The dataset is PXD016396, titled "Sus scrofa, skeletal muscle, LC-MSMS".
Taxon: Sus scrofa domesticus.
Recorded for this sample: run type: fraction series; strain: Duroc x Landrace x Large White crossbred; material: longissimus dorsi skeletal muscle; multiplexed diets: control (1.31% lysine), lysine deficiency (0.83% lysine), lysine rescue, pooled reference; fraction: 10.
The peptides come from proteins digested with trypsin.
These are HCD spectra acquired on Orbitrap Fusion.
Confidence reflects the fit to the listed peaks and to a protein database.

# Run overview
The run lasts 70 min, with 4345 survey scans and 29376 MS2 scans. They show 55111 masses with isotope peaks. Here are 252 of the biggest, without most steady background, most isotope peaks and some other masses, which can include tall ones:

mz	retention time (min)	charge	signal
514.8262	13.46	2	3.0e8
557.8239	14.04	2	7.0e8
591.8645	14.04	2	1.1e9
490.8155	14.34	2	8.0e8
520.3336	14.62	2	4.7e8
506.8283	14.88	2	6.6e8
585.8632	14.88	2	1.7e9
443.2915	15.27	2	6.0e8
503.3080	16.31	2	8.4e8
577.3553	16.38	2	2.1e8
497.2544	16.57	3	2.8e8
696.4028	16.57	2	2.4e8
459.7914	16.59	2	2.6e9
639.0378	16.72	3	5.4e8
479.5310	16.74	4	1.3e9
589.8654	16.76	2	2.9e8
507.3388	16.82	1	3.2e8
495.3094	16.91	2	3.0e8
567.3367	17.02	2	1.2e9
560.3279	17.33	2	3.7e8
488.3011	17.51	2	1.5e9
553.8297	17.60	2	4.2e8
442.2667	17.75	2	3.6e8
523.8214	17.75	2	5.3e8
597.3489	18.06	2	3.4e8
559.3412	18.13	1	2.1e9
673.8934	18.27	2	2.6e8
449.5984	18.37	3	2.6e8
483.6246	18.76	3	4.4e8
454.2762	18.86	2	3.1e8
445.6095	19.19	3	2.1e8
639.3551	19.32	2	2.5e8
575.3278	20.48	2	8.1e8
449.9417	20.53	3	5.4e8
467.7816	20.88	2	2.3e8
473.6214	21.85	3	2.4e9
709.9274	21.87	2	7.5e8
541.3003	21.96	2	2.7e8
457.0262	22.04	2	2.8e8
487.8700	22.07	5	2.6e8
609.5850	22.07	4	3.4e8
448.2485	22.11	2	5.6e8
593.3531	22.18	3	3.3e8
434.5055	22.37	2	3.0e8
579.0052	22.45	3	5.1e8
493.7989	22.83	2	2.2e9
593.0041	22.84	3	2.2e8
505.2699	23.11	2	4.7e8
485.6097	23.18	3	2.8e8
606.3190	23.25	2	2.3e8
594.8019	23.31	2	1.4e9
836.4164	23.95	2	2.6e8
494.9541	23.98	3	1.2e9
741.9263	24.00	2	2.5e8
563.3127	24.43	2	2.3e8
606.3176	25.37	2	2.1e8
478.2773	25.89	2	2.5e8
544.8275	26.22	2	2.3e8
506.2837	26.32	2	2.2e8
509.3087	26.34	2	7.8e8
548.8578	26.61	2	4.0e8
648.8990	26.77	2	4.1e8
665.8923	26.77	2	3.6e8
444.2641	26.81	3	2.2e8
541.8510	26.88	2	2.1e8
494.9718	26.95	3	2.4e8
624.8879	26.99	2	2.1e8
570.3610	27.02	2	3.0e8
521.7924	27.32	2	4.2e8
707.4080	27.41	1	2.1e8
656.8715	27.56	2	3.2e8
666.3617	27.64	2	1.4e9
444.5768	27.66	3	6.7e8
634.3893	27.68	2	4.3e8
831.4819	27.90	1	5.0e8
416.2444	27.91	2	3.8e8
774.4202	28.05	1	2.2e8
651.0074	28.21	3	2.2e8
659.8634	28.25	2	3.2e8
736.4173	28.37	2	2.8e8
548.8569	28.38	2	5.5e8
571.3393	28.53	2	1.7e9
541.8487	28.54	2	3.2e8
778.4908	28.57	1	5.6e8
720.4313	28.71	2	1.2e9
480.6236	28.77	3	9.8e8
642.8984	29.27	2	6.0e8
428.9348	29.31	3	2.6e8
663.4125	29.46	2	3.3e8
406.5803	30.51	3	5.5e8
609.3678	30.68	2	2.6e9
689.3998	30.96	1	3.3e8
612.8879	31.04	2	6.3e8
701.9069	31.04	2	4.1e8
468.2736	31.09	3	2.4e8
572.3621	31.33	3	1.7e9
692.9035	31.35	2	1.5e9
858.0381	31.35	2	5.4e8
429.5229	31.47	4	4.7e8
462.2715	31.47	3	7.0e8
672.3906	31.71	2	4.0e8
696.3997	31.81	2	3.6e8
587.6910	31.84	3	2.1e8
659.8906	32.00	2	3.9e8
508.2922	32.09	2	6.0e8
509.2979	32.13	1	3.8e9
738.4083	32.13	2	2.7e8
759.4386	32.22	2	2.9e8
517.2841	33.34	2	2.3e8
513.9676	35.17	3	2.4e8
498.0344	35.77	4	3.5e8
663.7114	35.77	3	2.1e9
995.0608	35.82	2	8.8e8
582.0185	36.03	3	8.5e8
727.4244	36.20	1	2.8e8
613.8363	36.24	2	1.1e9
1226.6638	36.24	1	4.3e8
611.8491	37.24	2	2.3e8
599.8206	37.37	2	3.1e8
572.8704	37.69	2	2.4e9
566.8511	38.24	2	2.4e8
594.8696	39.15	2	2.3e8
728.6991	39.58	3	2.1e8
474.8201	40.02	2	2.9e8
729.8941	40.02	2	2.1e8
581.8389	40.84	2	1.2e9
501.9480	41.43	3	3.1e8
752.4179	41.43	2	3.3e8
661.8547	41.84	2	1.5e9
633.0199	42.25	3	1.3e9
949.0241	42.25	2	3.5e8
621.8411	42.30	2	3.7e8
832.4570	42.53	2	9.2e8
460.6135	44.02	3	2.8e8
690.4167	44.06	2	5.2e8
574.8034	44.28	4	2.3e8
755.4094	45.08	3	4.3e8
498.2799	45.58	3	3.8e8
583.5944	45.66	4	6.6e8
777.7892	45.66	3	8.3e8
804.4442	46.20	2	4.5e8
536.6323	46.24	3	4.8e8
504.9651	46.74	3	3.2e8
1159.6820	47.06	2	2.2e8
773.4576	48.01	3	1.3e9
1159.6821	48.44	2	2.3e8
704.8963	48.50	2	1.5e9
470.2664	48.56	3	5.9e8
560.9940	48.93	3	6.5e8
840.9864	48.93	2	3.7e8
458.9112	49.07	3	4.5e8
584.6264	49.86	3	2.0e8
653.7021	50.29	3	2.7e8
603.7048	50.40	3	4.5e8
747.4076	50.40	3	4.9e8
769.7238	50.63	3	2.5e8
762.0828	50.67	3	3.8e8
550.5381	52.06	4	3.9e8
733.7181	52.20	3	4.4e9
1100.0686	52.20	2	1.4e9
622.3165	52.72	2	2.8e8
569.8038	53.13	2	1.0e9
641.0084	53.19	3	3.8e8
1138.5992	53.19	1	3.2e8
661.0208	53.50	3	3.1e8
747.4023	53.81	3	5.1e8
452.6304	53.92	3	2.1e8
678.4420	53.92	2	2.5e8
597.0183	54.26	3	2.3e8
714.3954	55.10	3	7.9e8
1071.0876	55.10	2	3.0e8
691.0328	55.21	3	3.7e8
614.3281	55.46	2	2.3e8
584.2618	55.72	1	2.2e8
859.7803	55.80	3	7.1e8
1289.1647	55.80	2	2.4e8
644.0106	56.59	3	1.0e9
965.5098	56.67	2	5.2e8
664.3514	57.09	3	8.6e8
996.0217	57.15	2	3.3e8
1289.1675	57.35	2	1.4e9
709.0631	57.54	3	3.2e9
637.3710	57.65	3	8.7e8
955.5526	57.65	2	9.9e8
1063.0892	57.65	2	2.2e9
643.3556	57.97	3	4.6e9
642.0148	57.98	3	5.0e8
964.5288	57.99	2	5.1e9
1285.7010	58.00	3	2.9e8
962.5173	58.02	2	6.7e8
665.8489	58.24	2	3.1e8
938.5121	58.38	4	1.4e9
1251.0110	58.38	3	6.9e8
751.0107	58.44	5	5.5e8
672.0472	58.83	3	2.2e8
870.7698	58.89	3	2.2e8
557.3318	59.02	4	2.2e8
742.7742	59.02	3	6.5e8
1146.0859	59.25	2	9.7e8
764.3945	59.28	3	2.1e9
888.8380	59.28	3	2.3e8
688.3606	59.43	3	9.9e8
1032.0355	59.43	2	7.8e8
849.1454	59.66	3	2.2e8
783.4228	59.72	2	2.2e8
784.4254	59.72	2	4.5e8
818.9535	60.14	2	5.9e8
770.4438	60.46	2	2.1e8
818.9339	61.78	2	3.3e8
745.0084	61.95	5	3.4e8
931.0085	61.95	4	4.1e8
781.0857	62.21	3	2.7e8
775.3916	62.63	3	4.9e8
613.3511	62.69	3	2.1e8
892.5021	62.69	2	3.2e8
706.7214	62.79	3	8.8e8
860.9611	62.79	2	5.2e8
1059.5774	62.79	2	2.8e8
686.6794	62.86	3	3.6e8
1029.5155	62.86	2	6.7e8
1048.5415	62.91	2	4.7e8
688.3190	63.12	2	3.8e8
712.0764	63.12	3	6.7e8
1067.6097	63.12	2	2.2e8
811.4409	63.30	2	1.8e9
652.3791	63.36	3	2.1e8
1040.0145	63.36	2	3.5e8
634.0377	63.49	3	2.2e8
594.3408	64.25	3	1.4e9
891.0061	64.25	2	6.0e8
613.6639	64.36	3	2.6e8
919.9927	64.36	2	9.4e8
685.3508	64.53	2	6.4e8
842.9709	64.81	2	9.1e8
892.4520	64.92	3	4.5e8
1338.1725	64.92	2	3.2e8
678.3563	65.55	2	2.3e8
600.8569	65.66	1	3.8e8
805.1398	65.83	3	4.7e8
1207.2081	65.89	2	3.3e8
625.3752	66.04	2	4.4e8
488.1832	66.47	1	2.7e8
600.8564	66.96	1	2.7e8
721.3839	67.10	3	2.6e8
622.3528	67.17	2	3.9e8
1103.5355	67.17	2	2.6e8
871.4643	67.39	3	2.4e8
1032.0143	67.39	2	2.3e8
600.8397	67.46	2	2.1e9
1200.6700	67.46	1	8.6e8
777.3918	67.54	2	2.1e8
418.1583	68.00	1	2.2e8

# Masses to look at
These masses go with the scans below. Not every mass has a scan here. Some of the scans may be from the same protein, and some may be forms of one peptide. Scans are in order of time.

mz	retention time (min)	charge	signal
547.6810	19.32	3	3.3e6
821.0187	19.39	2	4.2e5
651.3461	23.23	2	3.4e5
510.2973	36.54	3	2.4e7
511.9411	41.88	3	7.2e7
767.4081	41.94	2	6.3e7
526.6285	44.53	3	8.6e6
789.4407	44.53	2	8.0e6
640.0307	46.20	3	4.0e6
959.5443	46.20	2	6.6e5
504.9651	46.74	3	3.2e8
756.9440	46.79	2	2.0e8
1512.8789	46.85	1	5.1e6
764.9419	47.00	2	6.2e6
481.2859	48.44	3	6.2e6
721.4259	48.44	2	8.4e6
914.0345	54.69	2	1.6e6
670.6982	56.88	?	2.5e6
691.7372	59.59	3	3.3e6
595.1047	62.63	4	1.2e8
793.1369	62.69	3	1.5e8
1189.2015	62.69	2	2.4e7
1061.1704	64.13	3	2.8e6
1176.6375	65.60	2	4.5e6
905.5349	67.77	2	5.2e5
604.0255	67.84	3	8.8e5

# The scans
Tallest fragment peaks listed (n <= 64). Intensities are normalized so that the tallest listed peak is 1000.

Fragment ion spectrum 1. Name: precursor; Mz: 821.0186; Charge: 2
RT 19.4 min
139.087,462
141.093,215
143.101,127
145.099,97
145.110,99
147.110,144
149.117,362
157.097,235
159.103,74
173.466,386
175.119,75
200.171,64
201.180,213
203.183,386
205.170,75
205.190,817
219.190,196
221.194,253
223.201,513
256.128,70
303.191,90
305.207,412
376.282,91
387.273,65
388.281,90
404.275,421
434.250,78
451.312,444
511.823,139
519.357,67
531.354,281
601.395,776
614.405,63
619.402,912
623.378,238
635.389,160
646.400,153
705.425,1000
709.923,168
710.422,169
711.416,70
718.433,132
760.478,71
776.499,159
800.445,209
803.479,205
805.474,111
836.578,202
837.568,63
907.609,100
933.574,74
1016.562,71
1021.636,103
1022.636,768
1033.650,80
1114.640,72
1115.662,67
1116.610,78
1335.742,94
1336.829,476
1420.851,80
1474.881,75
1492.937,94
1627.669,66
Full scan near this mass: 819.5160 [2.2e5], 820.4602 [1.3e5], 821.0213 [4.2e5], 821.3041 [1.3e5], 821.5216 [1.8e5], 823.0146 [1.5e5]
Interpretation: (itraq8)-VK(itraq8)ADPAK(itraq8)
Estimated confidence: 90%
From: Phosphoglycerate kinase 1 (PGK1, Q7SIB7)
Peaks accounted for: 619.402: y3, 601.395: y3-H2O, 1022.636: b4, 451.312: y1, 404.275: b1, 836.578: b2, 511.823: b4++, 805.474: y5, 907.609: b3, 376.282: a1

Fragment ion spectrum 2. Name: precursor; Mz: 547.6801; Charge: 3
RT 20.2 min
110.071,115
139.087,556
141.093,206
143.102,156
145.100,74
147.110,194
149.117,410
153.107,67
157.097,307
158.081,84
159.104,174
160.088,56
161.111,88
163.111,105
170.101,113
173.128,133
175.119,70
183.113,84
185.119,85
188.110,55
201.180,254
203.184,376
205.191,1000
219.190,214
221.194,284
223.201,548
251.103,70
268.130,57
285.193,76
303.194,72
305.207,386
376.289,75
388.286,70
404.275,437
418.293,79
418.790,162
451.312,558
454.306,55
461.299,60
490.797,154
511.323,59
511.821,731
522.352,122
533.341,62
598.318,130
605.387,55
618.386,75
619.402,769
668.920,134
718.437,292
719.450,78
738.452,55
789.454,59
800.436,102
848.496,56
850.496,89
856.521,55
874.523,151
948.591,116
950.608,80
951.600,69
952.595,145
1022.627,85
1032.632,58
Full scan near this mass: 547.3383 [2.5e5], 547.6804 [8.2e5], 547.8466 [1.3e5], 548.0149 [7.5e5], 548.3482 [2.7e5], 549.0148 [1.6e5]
The same neutral mass as scan 1, in a different charge state. Recurring here: that scan's b1, b4, b4++, y1 and y3.
Interpretation: (itraq8)-VK(itraq8)ADPAK(itraq8)
Estimated confidence: 99%
From: Phosphoglycerate kinase 1 (PGK1, Q7SIB7)
Peaks accounted for: 619.402: y3, 511.821: b4++, 451.312: y1, 404.275: b1, 305.207: whole tag, 418.790: b2++, 522.352: y2, 1022.627: b4, 454.306: b3++

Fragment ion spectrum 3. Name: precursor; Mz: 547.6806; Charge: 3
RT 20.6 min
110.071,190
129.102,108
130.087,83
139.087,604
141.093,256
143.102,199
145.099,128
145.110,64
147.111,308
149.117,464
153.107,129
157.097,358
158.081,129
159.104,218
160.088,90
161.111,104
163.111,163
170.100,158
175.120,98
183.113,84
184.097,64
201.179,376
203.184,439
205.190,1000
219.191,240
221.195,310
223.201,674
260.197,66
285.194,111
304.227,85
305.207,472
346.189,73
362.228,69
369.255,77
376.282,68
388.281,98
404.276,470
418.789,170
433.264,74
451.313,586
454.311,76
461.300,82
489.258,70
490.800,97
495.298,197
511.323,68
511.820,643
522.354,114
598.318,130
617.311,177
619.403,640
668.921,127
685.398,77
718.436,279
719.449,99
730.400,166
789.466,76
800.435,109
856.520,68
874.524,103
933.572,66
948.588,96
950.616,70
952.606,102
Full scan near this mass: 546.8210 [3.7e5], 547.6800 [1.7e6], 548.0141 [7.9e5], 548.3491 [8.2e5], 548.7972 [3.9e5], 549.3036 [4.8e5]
Same precursor as scan 2 and at about the same time. Recurring here: that scan's b1, b2++, b3++, b4++, y1, y2 and y3.
Interpretation: (itraq8)-VK(itraq8)ADPAK(itraq8)
Estimated confidence: 99%
From: Phosphoglycerate kinase 1 (PGK1, Q7SIB7)
Peaks accounted for: 511.820: b4++, 619.403: y3, 451.313: y1, 305.207: whole tag, 404.276: b1, 418.789: b2++, 522.354: y2, 454.311: b3++, 376.282: a1

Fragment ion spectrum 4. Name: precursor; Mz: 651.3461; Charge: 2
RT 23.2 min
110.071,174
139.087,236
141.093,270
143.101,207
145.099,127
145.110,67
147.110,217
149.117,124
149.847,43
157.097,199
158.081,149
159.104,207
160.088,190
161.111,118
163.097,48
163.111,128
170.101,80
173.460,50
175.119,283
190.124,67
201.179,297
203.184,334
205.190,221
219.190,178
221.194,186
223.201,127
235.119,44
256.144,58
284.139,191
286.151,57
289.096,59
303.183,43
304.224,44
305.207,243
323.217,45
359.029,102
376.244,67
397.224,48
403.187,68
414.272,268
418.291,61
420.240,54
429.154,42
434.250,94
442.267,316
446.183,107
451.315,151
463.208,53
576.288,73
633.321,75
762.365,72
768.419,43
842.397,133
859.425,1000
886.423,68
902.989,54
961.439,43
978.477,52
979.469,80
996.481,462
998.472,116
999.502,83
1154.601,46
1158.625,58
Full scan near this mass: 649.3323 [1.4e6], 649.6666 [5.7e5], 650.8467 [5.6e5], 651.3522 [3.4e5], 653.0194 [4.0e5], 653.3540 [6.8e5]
Interpretation: (itraq8)-HPWIC(cam)QR with an M+1 precursor
Estimated confidence: 99%
From: Calcium/calmodulin-dependent protein kinase type II subunit delta (CAMK2D, Q95266)
Peaks accounted for: 859.425: y6, 442.267: b1, 175.119: y1, 414.272: a1, 110.071: immonium H, 842.397: y6-NH3, 446.183: y3-NH3, 576.288: y4, 762.365: y5, 286.151: y2-NH3, 463.208: y3, 397.224: int. PWI, 303.183: y2

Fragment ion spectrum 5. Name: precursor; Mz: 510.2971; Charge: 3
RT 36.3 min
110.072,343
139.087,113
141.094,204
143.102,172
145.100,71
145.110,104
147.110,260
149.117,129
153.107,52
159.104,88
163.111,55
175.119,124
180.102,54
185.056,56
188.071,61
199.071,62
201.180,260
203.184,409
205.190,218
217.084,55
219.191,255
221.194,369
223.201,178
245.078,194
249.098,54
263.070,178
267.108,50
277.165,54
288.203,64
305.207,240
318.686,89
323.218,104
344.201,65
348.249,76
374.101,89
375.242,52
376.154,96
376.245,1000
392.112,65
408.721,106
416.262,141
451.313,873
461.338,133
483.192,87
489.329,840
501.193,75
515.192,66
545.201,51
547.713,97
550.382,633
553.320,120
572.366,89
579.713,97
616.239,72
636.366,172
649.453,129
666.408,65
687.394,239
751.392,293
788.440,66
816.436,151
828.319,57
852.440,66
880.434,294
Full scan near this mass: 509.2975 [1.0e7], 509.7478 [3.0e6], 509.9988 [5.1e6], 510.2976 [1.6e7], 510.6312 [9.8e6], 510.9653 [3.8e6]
Interpretation: (itraq8)-ALM(ox)DEVVK(itraq8)
Estimated confidence: 99%
From: Phosphoglycerate kinase 1 (PGK1, Q7SIB7)
Peaks accounted for: 376.245: b1, 451.313: y1, 489.329: b2, 550.382: y2, 880.434: b5, 751.392: b4, 687.394: b4-CH4SO, 636.366: b3, 816.436: b5-CH4SO, 461.338: a2, 649.453: y3, 376.154: int. LM(ox)D, 572.366: b3-CH4SO, 374.101: int. M(ox)DE-H2O, 348.249: a1, 852.440: a5, 392.112: int. M(ox)DE

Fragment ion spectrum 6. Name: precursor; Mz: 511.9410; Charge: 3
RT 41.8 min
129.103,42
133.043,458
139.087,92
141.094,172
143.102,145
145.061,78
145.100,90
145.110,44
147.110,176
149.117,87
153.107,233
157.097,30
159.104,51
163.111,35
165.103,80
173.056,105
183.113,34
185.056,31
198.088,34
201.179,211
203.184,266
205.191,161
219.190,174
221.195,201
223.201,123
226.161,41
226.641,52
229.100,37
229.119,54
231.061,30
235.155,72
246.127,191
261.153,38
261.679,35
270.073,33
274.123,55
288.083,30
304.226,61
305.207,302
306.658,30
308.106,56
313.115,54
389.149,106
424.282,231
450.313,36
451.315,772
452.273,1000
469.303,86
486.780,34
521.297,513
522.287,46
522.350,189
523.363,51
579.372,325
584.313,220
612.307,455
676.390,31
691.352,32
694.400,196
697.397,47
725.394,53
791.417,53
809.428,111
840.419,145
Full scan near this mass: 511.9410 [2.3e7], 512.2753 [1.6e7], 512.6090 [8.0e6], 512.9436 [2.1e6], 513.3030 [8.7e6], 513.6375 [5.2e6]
Interpretation: (itraq8)-FC(cam)LDN(deam)GAK(itraq8)
Estimated confidence: 99%
From: Phosphoglycerate kinase 1 (PGK1, Q7SIB7)
Peaks accounted for: 452.273: b1, 451.315: y1, 133.043: immonium C(cam), 612.307: b2, 579.372: y3, 424.282: a1, 584.313: a2, 694.400: y4, 246.127: int. C(cam)L-CO, 522.350: y2, 840.419: b4, 809.428: y5, 389.149: int. C(cam)LD, 173.056: int. N(deam)G, 145.061: int. N(deam)G-CO, 274.123: int. C(cam)L, 229.119: int. LD, 791.417: y5-H2O, 725.394: b3, 697.397: a3, 226.161: y1++, 261.679: y2++, 676.390: y4-H2O, 288.083: int. DN(deam)G, 231.061: int. DN(deam)

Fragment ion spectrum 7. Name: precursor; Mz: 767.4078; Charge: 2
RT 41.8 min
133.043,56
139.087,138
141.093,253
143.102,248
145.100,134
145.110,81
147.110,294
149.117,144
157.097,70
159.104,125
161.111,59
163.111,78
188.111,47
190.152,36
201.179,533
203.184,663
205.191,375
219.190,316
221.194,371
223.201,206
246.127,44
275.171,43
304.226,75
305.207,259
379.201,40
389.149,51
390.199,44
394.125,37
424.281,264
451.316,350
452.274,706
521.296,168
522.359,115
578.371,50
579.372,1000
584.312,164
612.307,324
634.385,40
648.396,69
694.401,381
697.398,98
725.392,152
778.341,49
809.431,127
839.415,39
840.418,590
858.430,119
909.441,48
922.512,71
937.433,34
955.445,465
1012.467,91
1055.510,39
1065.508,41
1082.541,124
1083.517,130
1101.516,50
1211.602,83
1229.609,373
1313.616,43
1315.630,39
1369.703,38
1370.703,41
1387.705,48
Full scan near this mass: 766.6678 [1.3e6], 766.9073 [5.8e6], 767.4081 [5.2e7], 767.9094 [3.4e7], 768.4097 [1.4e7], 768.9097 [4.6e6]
The same neutral mass as scan 6, in a different charge state and at about the same time. The peaks in common include that scan's b2, b3, b4, y1, y2, y3, y4 and y5.
Interpretation: (itraq8)-FC(cam)LDN(deam)GAK(itraq8)
Estimated confidence: 99%
From: Phosphoglycerate kinase 1 (PGK1, Q7SIB7)
Peaks accounted for: 579.372: y3, 452.274: b1, 840.418: b4, 955.445: b5, 694.401: y4, 451.316: y1, 612.307: b2, 424.281: a1, 584.312: a2, 725.392: b3, 809.431: y5, 1082.541: y7, 522.359: y2, 697.398: a3, 1012.467: b6, 922.512: y6, 133.043: immonium C(cam), 389.149: int. C(cam)LD, 937.433: b5-H2O

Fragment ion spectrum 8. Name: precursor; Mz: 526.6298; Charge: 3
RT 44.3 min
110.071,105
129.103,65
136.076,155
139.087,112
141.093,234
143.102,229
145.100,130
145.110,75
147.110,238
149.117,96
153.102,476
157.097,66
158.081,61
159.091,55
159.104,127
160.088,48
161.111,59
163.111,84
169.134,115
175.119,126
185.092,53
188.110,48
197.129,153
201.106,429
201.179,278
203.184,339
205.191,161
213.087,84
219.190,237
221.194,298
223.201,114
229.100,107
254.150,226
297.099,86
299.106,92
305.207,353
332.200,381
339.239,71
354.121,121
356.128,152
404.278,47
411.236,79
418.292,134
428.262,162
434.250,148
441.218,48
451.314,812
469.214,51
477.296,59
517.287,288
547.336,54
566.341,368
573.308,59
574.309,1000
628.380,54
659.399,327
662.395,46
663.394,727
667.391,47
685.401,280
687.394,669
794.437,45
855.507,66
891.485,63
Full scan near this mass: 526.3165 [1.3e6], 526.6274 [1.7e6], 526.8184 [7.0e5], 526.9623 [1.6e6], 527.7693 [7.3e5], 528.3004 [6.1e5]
Interpretation: (itraq8)-PDGIPMPDK(itraq8)
Estimated confidence: 99%
From: Phosphoglycerate kinase 1 (PGK1, Q7SIB7)
Peaks accounted for: 574.309: b3, 451.314: y1, 663.394: y3, 687.394: b4, 332.200: y3++, 566.341: y2, 659.399: a4, 517.287: b2, 891.485: y5, 794.437: y4

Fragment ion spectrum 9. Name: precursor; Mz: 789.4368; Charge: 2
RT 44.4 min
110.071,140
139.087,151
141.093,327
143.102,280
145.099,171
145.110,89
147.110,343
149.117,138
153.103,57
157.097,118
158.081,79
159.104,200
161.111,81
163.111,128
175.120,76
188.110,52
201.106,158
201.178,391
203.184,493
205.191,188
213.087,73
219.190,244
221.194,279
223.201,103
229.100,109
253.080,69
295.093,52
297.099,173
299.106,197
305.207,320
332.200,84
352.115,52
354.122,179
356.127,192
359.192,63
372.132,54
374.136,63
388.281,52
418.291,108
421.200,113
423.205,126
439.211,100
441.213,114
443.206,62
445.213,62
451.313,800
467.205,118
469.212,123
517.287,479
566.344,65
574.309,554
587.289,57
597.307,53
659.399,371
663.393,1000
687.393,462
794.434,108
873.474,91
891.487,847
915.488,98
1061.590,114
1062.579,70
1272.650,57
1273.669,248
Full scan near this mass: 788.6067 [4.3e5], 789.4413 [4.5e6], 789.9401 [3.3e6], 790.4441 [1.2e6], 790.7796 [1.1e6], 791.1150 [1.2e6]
Same neutral mass as scan 8, in a different charge state and at about the same time. Shared peaks include that scan's b2, b3, b4, y1, y2, y3, y4 and y5.
Interpretation: (itraq8)-PDGIPMPDK(itraq8)
Estimated confidence: 99%
From: Phosphoglycerate kinase 1 (PGK1, Q7SIB7)
Peaks accounted for: 663.393: y3, 891.487: y5, 451.313: y1, 574.309: b3, 517.287: b2, 687.393: b4, 659.399: a4, 1061.590: y7, 794.434: y4, 915.488: b6, 873.474: y5-H2O, 566.344: y2

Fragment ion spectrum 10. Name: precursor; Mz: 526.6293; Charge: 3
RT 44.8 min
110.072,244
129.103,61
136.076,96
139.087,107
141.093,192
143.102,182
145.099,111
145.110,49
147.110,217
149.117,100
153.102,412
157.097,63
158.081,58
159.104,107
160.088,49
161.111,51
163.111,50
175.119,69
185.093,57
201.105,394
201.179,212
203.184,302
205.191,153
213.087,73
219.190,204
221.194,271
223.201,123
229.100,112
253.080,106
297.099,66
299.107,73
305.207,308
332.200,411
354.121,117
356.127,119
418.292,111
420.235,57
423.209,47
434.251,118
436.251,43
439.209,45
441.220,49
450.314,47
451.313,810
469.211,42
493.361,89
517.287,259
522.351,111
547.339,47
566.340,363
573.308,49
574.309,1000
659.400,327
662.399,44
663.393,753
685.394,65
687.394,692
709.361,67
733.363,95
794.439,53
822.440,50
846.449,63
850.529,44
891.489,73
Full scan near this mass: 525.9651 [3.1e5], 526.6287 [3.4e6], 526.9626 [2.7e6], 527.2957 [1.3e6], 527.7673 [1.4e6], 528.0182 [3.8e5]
The same precursor as scan 8. Recurring here: that scan's b3, b4, y1, y2, y3, y3++, y4 and y5.
Interpretation: (itraq8)-PDGIPMPDK(itraq8)
Estimated confidence: 99%
From: Phosphoglycerate kinase 1 (PGK1, Q7SIB7)
Peaks accounted for: 574.309: b3, 451.313: y1, 663.393: y3, 687.394: b4, 332.200: y3++, 201.105: int. PM-CO, 566.340: y2, 659.400: a4, 517.287: b2, 229.100: int. PM, 213.087: int. PD, 891.489: y5, 794.439: y4

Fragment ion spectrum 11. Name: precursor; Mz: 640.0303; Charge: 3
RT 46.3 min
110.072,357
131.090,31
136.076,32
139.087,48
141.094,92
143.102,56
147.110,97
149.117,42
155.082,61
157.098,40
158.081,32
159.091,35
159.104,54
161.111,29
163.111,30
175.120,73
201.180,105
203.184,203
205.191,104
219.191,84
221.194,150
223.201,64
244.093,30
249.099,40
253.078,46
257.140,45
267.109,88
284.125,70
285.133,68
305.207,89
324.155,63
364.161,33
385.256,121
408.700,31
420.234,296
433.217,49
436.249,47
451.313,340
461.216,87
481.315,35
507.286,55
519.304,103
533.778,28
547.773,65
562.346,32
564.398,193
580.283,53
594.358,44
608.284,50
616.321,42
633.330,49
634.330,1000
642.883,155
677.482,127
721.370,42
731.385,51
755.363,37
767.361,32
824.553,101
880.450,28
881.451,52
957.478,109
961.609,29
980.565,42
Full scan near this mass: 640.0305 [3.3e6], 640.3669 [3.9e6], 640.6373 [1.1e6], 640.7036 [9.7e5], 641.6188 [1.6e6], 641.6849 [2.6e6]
Interpretation: (itraq8)-DVDPPEHFILK(itraq8)
Estimated confidence: 99%
From: Arginase 2 (ARG2, A0A8D1QMC9)
Peaks accounted for: 634.330: b3, 110.072: immonium H, 451.313: y1, 420.234: b1, 564.398: y2, 642.883: y8++, 677.482: y3, 957.478: b6, 519.304: b2, 824.553: y4, 267.109: int. EH, 285.133: int. HF, 547.773: b7++, 324.155: int. PPE, 731.385: b4, 608.284: int. PPEHF, 257.140: int. HF-CO, 594.358: y7++, 616.321: b3-H2O, 249.099: int. EH-H2O, 481.315: y5++, 364.161: int. PEH, 961.609: y5

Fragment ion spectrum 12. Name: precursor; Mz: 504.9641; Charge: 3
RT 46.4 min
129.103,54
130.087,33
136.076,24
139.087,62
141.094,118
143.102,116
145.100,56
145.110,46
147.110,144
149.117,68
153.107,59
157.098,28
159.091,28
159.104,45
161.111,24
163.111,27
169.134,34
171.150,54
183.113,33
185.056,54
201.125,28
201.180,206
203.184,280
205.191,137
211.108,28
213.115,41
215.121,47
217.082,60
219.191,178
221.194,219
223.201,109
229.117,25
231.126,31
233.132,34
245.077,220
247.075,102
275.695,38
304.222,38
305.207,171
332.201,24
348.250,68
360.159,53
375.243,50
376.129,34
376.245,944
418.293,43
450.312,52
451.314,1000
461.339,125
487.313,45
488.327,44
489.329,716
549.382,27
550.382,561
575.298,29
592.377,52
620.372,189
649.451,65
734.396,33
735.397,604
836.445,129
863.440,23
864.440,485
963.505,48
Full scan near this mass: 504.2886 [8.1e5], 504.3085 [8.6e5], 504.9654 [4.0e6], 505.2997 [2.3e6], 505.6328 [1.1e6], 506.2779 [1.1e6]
Against scan 5, this peptide measures about 16.00 Da lighter. Recurring here: scan 5's b1, b2, y1, y2 and y3. Moved by the same mass: scan 5's b3 to 620.372, b4 to 735.397, b5 to 864.440.
Interpretation: (itraq8)-ALMDEVVK(itraq8)
Estimated confidence: 99%
From: Phosphoglycerate kinase 1 (PGK1, Q7SIB7)
Peaks accounted for: 451.314: y1, 376.245: b1, 489.329: b2, 735.397: b4, 550.382: y2, 864.440: b5, 245.077: int. DE, 620.372: b3, 836.445: a5, 461.339: a2, 247.075: int. MD, 348.250: a1, 649.451: y3, 217.082: int. DE-CO, 592.377: a3, 963.505: b6, 275.695: y2++, 211.108: int. EV-H2O, 229.117: int. EV

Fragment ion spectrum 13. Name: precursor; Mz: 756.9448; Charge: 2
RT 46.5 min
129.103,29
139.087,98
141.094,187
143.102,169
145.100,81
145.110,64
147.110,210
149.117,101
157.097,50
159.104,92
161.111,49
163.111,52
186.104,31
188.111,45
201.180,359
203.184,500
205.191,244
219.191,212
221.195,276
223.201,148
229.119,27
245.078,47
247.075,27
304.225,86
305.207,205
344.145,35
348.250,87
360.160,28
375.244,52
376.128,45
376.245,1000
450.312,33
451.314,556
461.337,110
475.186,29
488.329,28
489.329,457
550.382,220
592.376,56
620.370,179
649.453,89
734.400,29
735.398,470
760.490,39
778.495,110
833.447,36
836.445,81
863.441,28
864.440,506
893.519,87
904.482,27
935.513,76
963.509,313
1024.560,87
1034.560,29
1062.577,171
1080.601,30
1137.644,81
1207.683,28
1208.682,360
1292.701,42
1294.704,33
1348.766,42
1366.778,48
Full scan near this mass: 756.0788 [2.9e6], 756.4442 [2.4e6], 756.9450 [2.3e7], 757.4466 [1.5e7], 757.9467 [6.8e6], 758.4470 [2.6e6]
Same neutral mass as scan 12, in a different charge state and at about the same time. Recurring here: scan 12's b2, b3, b4, b5, b6, y1, y2 and y3.
Interpretation: (itraq8)-ALMDEVVK(itraq8)
Estimated confidence: 99%
From: Phosphoglycerate kinase 1 (PGK1, Q7SIB7)
Peaks accounted for: 376.245: b1, 451.314: y1, 864.440: b5, 735.398: b4, 489.329: b2, 963.509: b6, 550.382: y2, 620.370: b3, 1062.577: b7, 461.337: a2, 778.495: y4, 649.453: y3, 348.250: a1, 1024.560: y6, 893.519: y5, 836.445: a5, 1137.644: y7, 935.513: a6, 592.376: a3, 245.078: int. DE, 760.490: y4-H2O, 344.145: int. DEV, 475.186: int. MDEV, 247.075: int. MD, 229.119: int. EV

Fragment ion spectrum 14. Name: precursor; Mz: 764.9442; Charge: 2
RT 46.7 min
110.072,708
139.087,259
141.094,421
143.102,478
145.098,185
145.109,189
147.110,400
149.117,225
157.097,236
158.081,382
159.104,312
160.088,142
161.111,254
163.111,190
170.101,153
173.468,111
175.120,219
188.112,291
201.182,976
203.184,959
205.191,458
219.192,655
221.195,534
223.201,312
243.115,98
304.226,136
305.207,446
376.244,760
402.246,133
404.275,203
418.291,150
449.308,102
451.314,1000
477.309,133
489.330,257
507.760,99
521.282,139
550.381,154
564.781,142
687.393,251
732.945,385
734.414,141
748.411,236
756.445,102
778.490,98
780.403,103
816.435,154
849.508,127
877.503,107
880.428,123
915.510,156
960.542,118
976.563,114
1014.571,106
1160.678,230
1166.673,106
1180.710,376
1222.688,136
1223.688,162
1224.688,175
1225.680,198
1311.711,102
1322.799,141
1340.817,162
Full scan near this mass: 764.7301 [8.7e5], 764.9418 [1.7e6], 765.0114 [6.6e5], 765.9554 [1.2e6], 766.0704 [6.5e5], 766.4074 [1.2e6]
Same neutral mass as scan 5, in a different charge state, but 10 min later. The peaks in common include that scan's b1, b2, b5, y1 and y2.
Interpretation: (itraq8)-ALM(ox)DEVVK(itraq8)
Estimated confidence: 90%
From: Phosphoglycerate kinase 1 (PGK1, Q7SIB7)
Peaks accounted for: 451.314: y1, 376.244: b1, 305.207: whole tag, 732.945: precursor-CH4SO++, 489.330: b2, 687.393: b4-CH4SO, 550.381: y2, 816.435: b5-CH4SO, 880.428: b5, 1014.571: b7-CH4SO, 778.490: y4

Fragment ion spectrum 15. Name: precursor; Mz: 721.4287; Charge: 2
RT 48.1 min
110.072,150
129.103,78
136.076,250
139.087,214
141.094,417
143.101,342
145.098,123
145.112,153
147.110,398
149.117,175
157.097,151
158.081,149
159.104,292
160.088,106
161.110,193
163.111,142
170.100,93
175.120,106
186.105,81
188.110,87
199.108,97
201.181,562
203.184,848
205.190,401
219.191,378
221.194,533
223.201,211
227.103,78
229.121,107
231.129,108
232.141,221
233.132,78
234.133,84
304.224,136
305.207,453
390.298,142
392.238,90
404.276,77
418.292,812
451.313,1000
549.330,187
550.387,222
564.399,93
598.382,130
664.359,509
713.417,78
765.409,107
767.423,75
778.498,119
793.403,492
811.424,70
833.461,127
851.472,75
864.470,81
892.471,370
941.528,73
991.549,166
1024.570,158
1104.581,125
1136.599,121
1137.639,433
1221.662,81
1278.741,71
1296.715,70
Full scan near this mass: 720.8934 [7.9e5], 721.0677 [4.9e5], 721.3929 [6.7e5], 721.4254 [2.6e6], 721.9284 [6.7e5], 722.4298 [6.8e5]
Against scan 12, the neutral mass is about 71.03 Da lighter. Recurring here: scan 12's y1 and y2. Shifted by that mass: that scan's b2 to 418.292 (b1 here), b4 to 664.359 (b3 here), b5 to 793.403 (b4 here), b6 to 892.471 (b5 here).
Interpretation: (itraq8)-LMDEVVK(itraq8)
Estimated confidence: 98%
From: Phosphoglycerate kinase 1 (PGK1, Q7SIB7)
Peaks accounted for: 451.313: y1, 418.292: b1, 664.359: b3, 793.403: b4, 892.471: b5, 550.387: y2, 549.330: b2, 991.549: b6, 1024.570: y6, 390.298: a1, 778.498: y4, 765.409: a4, 864.470: a5

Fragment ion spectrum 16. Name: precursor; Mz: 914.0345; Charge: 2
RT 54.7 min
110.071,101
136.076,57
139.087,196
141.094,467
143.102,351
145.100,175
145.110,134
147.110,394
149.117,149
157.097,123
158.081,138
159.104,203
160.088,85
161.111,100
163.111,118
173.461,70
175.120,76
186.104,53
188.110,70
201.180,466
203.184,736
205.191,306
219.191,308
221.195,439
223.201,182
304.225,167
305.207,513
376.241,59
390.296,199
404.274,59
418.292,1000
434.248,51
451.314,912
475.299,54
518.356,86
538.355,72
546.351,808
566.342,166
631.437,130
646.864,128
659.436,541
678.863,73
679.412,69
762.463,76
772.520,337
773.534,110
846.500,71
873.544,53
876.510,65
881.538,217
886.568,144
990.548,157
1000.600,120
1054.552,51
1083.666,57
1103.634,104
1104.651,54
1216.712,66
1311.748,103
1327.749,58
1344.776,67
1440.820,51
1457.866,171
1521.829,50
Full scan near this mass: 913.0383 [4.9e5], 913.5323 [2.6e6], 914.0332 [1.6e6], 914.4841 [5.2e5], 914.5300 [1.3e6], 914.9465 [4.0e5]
Interpretation: (itraq8)-IQLINNM(ox)LDK(itraq8) with an M+1 precursor
Estimated confidence: 99%
From: Phosphoglycerate kinase 1 (PGK1, Q7SIB7)
Peaks accounted for: 418.292: b1, 451.314: y1, 546.351: b2, 659.436: b3, 772.520: b4, 881.538: precursor-CH4SO++, 390.296: a1, 566.342: y2, 990.548: y6-CH4SO, 886.568: b5, 631.437: a3, 1000.600: b6, 1103.634: y7-CH4SO, 1311.748: b9-CH4SO, 518.356: a2, 762.463: y4-CH4SO, 1344.776: y9-CH4SO, 1216.712: y8-CH4SO, 876.510: y5-CH4SO, 1054.552: y6

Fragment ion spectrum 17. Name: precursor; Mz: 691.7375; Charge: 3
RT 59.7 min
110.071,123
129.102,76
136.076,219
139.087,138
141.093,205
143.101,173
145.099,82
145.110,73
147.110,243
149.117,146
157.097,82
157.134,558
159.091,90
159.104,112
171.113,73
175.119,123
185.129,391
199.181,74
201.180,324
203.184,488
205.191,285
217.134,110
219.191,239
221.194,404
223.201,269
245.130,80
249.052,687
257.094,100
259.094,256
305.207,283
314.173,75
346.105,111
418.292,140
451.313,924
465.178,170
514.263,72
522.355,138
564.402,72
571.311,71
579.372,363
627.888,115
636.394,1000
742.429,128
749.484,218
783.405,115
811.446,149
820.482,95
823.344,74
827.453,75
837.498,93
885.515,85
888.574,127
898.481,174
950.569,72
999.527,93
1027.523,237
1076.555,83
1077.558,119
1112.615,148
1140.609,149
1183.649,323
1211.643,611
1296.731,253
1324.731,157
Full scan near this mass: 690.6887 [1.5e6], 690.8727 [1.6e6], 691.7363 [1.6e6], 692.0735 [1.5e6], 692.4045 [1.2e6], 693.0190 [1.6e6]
Interpretation: ALESPERPFLAILGGAK(itraq8)
Estimated confidence: 99%
From: Phosphoglycerate kinase 1 (PGK1, Q7SIB7)
Peaks accounted for: 636.394: y4, 451.313: y1, 1211.643: b11, 157.134: a2, 185.129: b2, 579.372: y3, 1183.649: a11, 1296.731: a12, 1027.523: b9, 749.484: y5, 1324.731: b12, 1140.609: b10, 1112.615: a10, 522.355: y2, 783.405: b7, 999.527: a9, 314.173: b3, 514.263: b9++

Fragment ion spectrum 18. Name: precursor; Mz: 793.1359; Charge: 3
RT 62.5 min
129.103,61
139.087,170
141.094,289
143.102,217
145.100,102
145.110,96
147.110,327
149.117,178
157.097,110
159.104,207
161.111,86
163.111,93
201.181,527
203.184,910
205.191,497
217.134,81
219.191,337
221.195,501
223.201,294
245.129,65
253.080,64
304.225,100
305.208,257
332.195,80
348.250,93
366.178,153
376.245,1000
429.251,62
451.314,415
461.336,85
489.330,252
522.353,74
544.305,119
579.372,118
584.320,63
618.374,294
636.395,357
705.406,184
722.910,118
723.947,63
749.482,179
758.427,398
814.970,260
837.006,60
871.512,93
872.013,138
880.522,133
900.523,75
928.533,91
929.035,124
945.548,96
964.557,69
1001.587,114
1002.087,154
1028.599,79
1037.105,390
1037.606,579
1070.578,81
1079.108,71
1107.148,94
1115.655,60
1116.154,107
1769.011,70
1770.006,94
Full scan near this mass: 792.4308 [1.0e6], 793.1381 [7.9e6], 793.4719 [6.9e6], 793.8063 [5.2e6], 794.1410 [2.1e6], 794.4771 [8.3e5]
Against scan 17, this peptide measures about 304.20 Da heavier. Shared peaks include scan 17's y1, y2, y3, y4 and y5. Shifted by that mass: scan 17's b2 to 489.330, b3 to 618.374.
Interpretation: (itraq8)-ALESPERPFLAILGGAK(itraq8)
Estimated confidence: 99%
From: Phosphoglycerate kinase 1 (PGK1, Q7SIB7)
Peaks accounted for: 376.245: b1, 451.314: y1, 758.427: b11++, 636.395: y4, 618.374: b3, 814.970: b12++, 489.330: b2, 705.406: b4, 749.482: y5, 1002.087: y16++ iso1, 872.013: y14-NH3++, 880.522: y14++, 929.035: b15++ iso1, 544.305: b7++, 722.910: b10++, 579.372: y3, 1001.587: y16++, 871.512: b13++, 348.250: a1, 928.533: b15++, 461.336: a2, 1070.578: b7-NH3, 332.195: int. FLA, 522.353: y2, 723.947: y11++, 584.320: b8-NH3++, 429.251: int. PFLA, 837.006: y13++

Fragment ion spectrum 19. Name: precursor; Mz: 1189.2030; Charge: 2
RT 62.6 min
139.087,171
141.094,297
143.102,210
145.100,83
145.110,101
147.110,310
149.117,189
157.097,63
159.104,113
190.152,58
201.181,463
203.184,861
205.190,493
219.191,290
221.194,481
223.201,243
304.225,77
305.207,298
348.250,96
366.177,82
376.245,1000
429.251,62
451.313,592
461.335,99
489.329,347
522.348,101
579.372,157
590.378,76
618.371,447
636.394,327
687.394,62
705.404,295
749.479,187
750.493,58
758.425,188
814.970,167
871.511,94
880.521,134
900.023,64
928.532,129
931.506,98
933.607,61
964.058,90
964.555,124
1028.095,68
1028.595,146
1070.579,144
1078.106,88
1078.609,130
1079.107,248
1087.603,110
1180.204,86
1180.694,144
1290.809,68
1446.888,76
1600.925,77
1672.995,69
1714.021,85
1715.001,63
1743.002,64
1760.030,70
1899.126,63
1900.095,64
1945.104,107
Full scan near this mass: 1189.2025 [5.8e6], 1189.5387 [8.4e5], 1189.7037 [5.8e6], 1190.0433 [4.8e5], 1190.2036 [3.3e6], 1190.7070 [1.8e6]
Same neutral mass as scan 18, in a different charge state and at about the same time. Recurring here: scan 18's b13++, b15++, y1, y2, y3, y4, y5 and y14++.
Interpretation: (itraq8)-ALESPERPFLAILGGAK(itraq8)
Estimated confidence: 99%
From: Phosphoglycerate kinase 1 (PGK1, Q7SIB7)
Peaks accounted for: 376.245: b1, 451.313: y1, 618.371: b3, 489.329: b2, 636.394: y4, 705.404: b4, 758.425: b11++, 749.479: y5, 814.970: b12++, 579.372: y3, 1070.579: b7-NH3, 1180.694: precursor-NH3++, 880.521: y14++, 928.532: b15++, 964.555: b16++ iso1, 1087.603: b7, 522.348: y2, 461.335: a2, 931.506: b6, 348.250: a1, 871.511: b13++, 964.058: b16++, 1180.204: precursor-H2O++, 590.378: a3, 1446.888: y11, 1760.030: y14, 1672.995: y13, 1290.809: y10, 900.023: b14++, 1743.002: y14-NH3, 429.251: int. PFLA, 687.394: b4-H2O, 933.607: y7

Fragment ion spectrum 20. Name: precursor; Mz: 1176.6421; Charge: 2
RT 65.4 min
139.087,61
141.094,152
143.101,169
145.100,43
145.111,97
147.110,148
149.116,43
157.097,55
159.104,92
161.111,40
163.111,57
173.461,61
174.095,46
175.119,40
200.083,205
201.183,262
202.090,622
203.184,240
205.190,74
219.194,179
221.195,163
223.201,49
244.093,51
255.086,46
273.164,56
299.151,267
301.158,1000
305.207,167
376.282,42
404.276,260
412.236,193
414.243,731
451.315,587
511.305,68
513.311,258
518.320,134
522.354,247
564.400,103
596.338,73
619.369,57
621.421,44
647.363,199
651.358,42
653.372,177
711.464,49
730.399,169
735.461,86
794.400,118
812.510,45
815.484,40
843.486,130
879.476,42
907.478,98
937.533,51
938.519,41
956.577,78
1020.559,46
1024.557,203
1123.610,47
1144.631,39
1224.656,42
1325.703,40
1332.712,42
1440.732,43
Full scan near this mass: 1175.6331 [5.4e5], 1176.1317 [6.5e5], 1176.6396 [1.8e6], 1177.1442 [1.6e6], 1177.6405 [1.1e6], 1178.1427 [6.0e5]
Interpretation: (itraq8)-VNEM(ox)IIGGGMAFTFLK(itraq8)
Estimated confidence: 99%
From: Phosphoglycerate kinase 1 (PGK1, Q7SIB7) (or a close relative)
Peaks accounted for: 451.315: y1, 404.276: b1, 647.363: b3, 730.399: b4-CH4SO, 305.207: whole tag, 518.320: b2, 794.400: b4, 564.400: y2, 907.478: b5, 619.369: a3, 711.464: y3, 1020.559: b6, 812.510: y4, 376.282: a1, 1332.712: y10, 1144.631: y7-NH3

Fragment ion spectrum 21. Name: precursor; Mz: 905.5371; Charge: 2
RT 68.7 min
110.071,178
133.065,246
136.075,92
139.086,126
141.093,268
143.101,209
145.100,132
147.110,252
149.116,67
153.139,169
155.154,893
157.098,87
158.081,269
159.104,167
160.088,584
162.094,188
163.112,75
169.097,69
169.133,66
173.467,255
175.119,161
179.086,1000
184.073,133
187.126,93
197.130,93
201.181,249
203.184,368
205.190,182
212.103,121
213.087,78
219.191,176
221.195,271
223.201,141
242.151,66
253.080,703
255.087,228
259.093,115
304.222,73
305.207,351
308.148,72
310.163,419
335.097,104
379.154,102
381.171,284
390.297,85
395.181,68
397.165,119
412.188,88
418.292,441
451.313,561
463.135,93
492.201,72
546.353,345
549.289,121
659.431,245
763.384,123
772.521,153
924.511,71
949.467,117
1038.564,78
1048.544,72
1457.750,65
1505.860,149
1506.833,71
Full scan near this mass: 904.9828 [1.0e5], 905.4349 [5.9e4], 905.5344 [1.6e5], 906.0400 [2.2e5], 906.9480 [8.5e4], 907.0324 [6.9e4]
Interpretation: (itraq8)-IQLINNMLDK(itraq8)
Estimated confidence: 99%
From: Phosphoglycerate kinase 1 (PGK1, Q7SIB7)
Peaks accounted for: 451.313: y1, 418.292: b1, 546.353: b2, 659.431: b3, 772.521: b4, 390.297: a1, 1038.564: y6, 924.511: y5

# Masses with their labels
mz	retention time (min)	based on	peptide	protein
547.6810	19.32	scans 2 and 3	(itraq8)-VK(itraq8)ADPAK(itraq8)	PGK1
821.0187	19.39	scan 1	(itraq8)-VK(itraq8)ADPAK(itraq8)	PGK1
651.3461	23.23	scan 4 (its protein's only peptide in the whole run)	(itraq8)-HPWIC(cam)QR with an M+1 precursor	CAMK2D (rests on one peptide)
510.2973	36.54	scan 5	(itraq8)-ALM(ox)DEVVK(itraq8)	PGK1
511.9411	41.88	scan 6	(itraq8)-FC(cam)LDN(deam)GAK(itraq8)	PGK1
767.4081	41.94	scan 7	(itraq8)-FC(cam)LDN(deam)GAK(itraq8)	PGK1
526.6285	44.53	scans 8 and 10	(itraq8)-PDGIPMPDK(itraq8)	PGK1
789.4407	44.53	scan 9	(itraq8)-PDGIPMPDK(itraq8)	PGK1
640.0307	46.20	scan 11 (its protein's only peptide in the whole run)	(itraq8)-DVDPPEHFILK(itraq8)	ARG2 (rests on one peptide)
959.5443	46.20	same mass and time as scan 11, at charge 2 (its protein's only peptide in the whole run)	(itraq8)-DVDPPEHFILK(itraq8)	ARG2 (rests on one peptide)
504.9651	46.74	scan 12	(itraq8)-ALMDEVVK(itraq8)	PGK1
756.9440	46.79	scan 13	(itraq8)-ALMDEVVK(itraq8)	PGK1
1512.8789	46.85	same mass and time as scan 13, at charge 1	(itraq8)-ALMDEVVK(itraq8)	PGK1
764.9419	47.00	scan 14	(itraq8)-ALM(ox)DEVVK(itraq8)	PGK1
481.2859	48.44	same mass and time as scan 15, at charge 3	(itraq8)-LMDEVVK(itraq8)	PGK1
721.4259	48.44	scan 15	(itraq8)-LMDEVVK(itraq8)	PGK1
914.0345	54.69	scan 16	(itraq8)-IQLINNM(ox)LDK(itraq8) with an M+1 precursor	PGK1
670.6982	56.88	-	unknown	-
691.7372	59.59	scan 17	ALESPERPFLAILGGAK(itraq8)	PGK1
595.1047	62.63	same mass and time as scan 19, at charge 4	(itraq8)-ALESPERPFLAILGGAK(itraq8)	PGK1
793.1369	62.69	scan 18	(itraq8)-ALESPERPFLAILGGAK(itraq8)	PGK1
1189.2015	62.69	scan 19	(itraq8)-ALESPERPFLAILGGAK(itraq8)	PGK1
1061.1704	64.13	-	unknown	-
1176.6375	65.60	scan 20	(itraq8)-VNEM(ox)IIGGGMAFTFLK(itraq8)	PGK1 (or a close relative)
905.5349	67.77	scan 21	(itraq8)-IQLINNMLDK(itraq8)	PGK1
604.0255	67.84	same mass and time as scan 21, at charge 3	(itraq8)-IQLINNMLDK(itraq8)	PGK1

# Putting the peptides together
- Scans 1, 2, 3, 5, 6, 7, 8, 9, 10, 12, 13, 14, 15, 16, 17, 18, 19, 20 and 21: 8 peptides of Phosphoglycerate kinase 1 (PGK1, Q7SIB7). These scans cover residues 49-56, 67-75, 140-146, 200-216, 221-246 and 354-361 of its 417 residues. 1 of the peptides could also come from a close relative.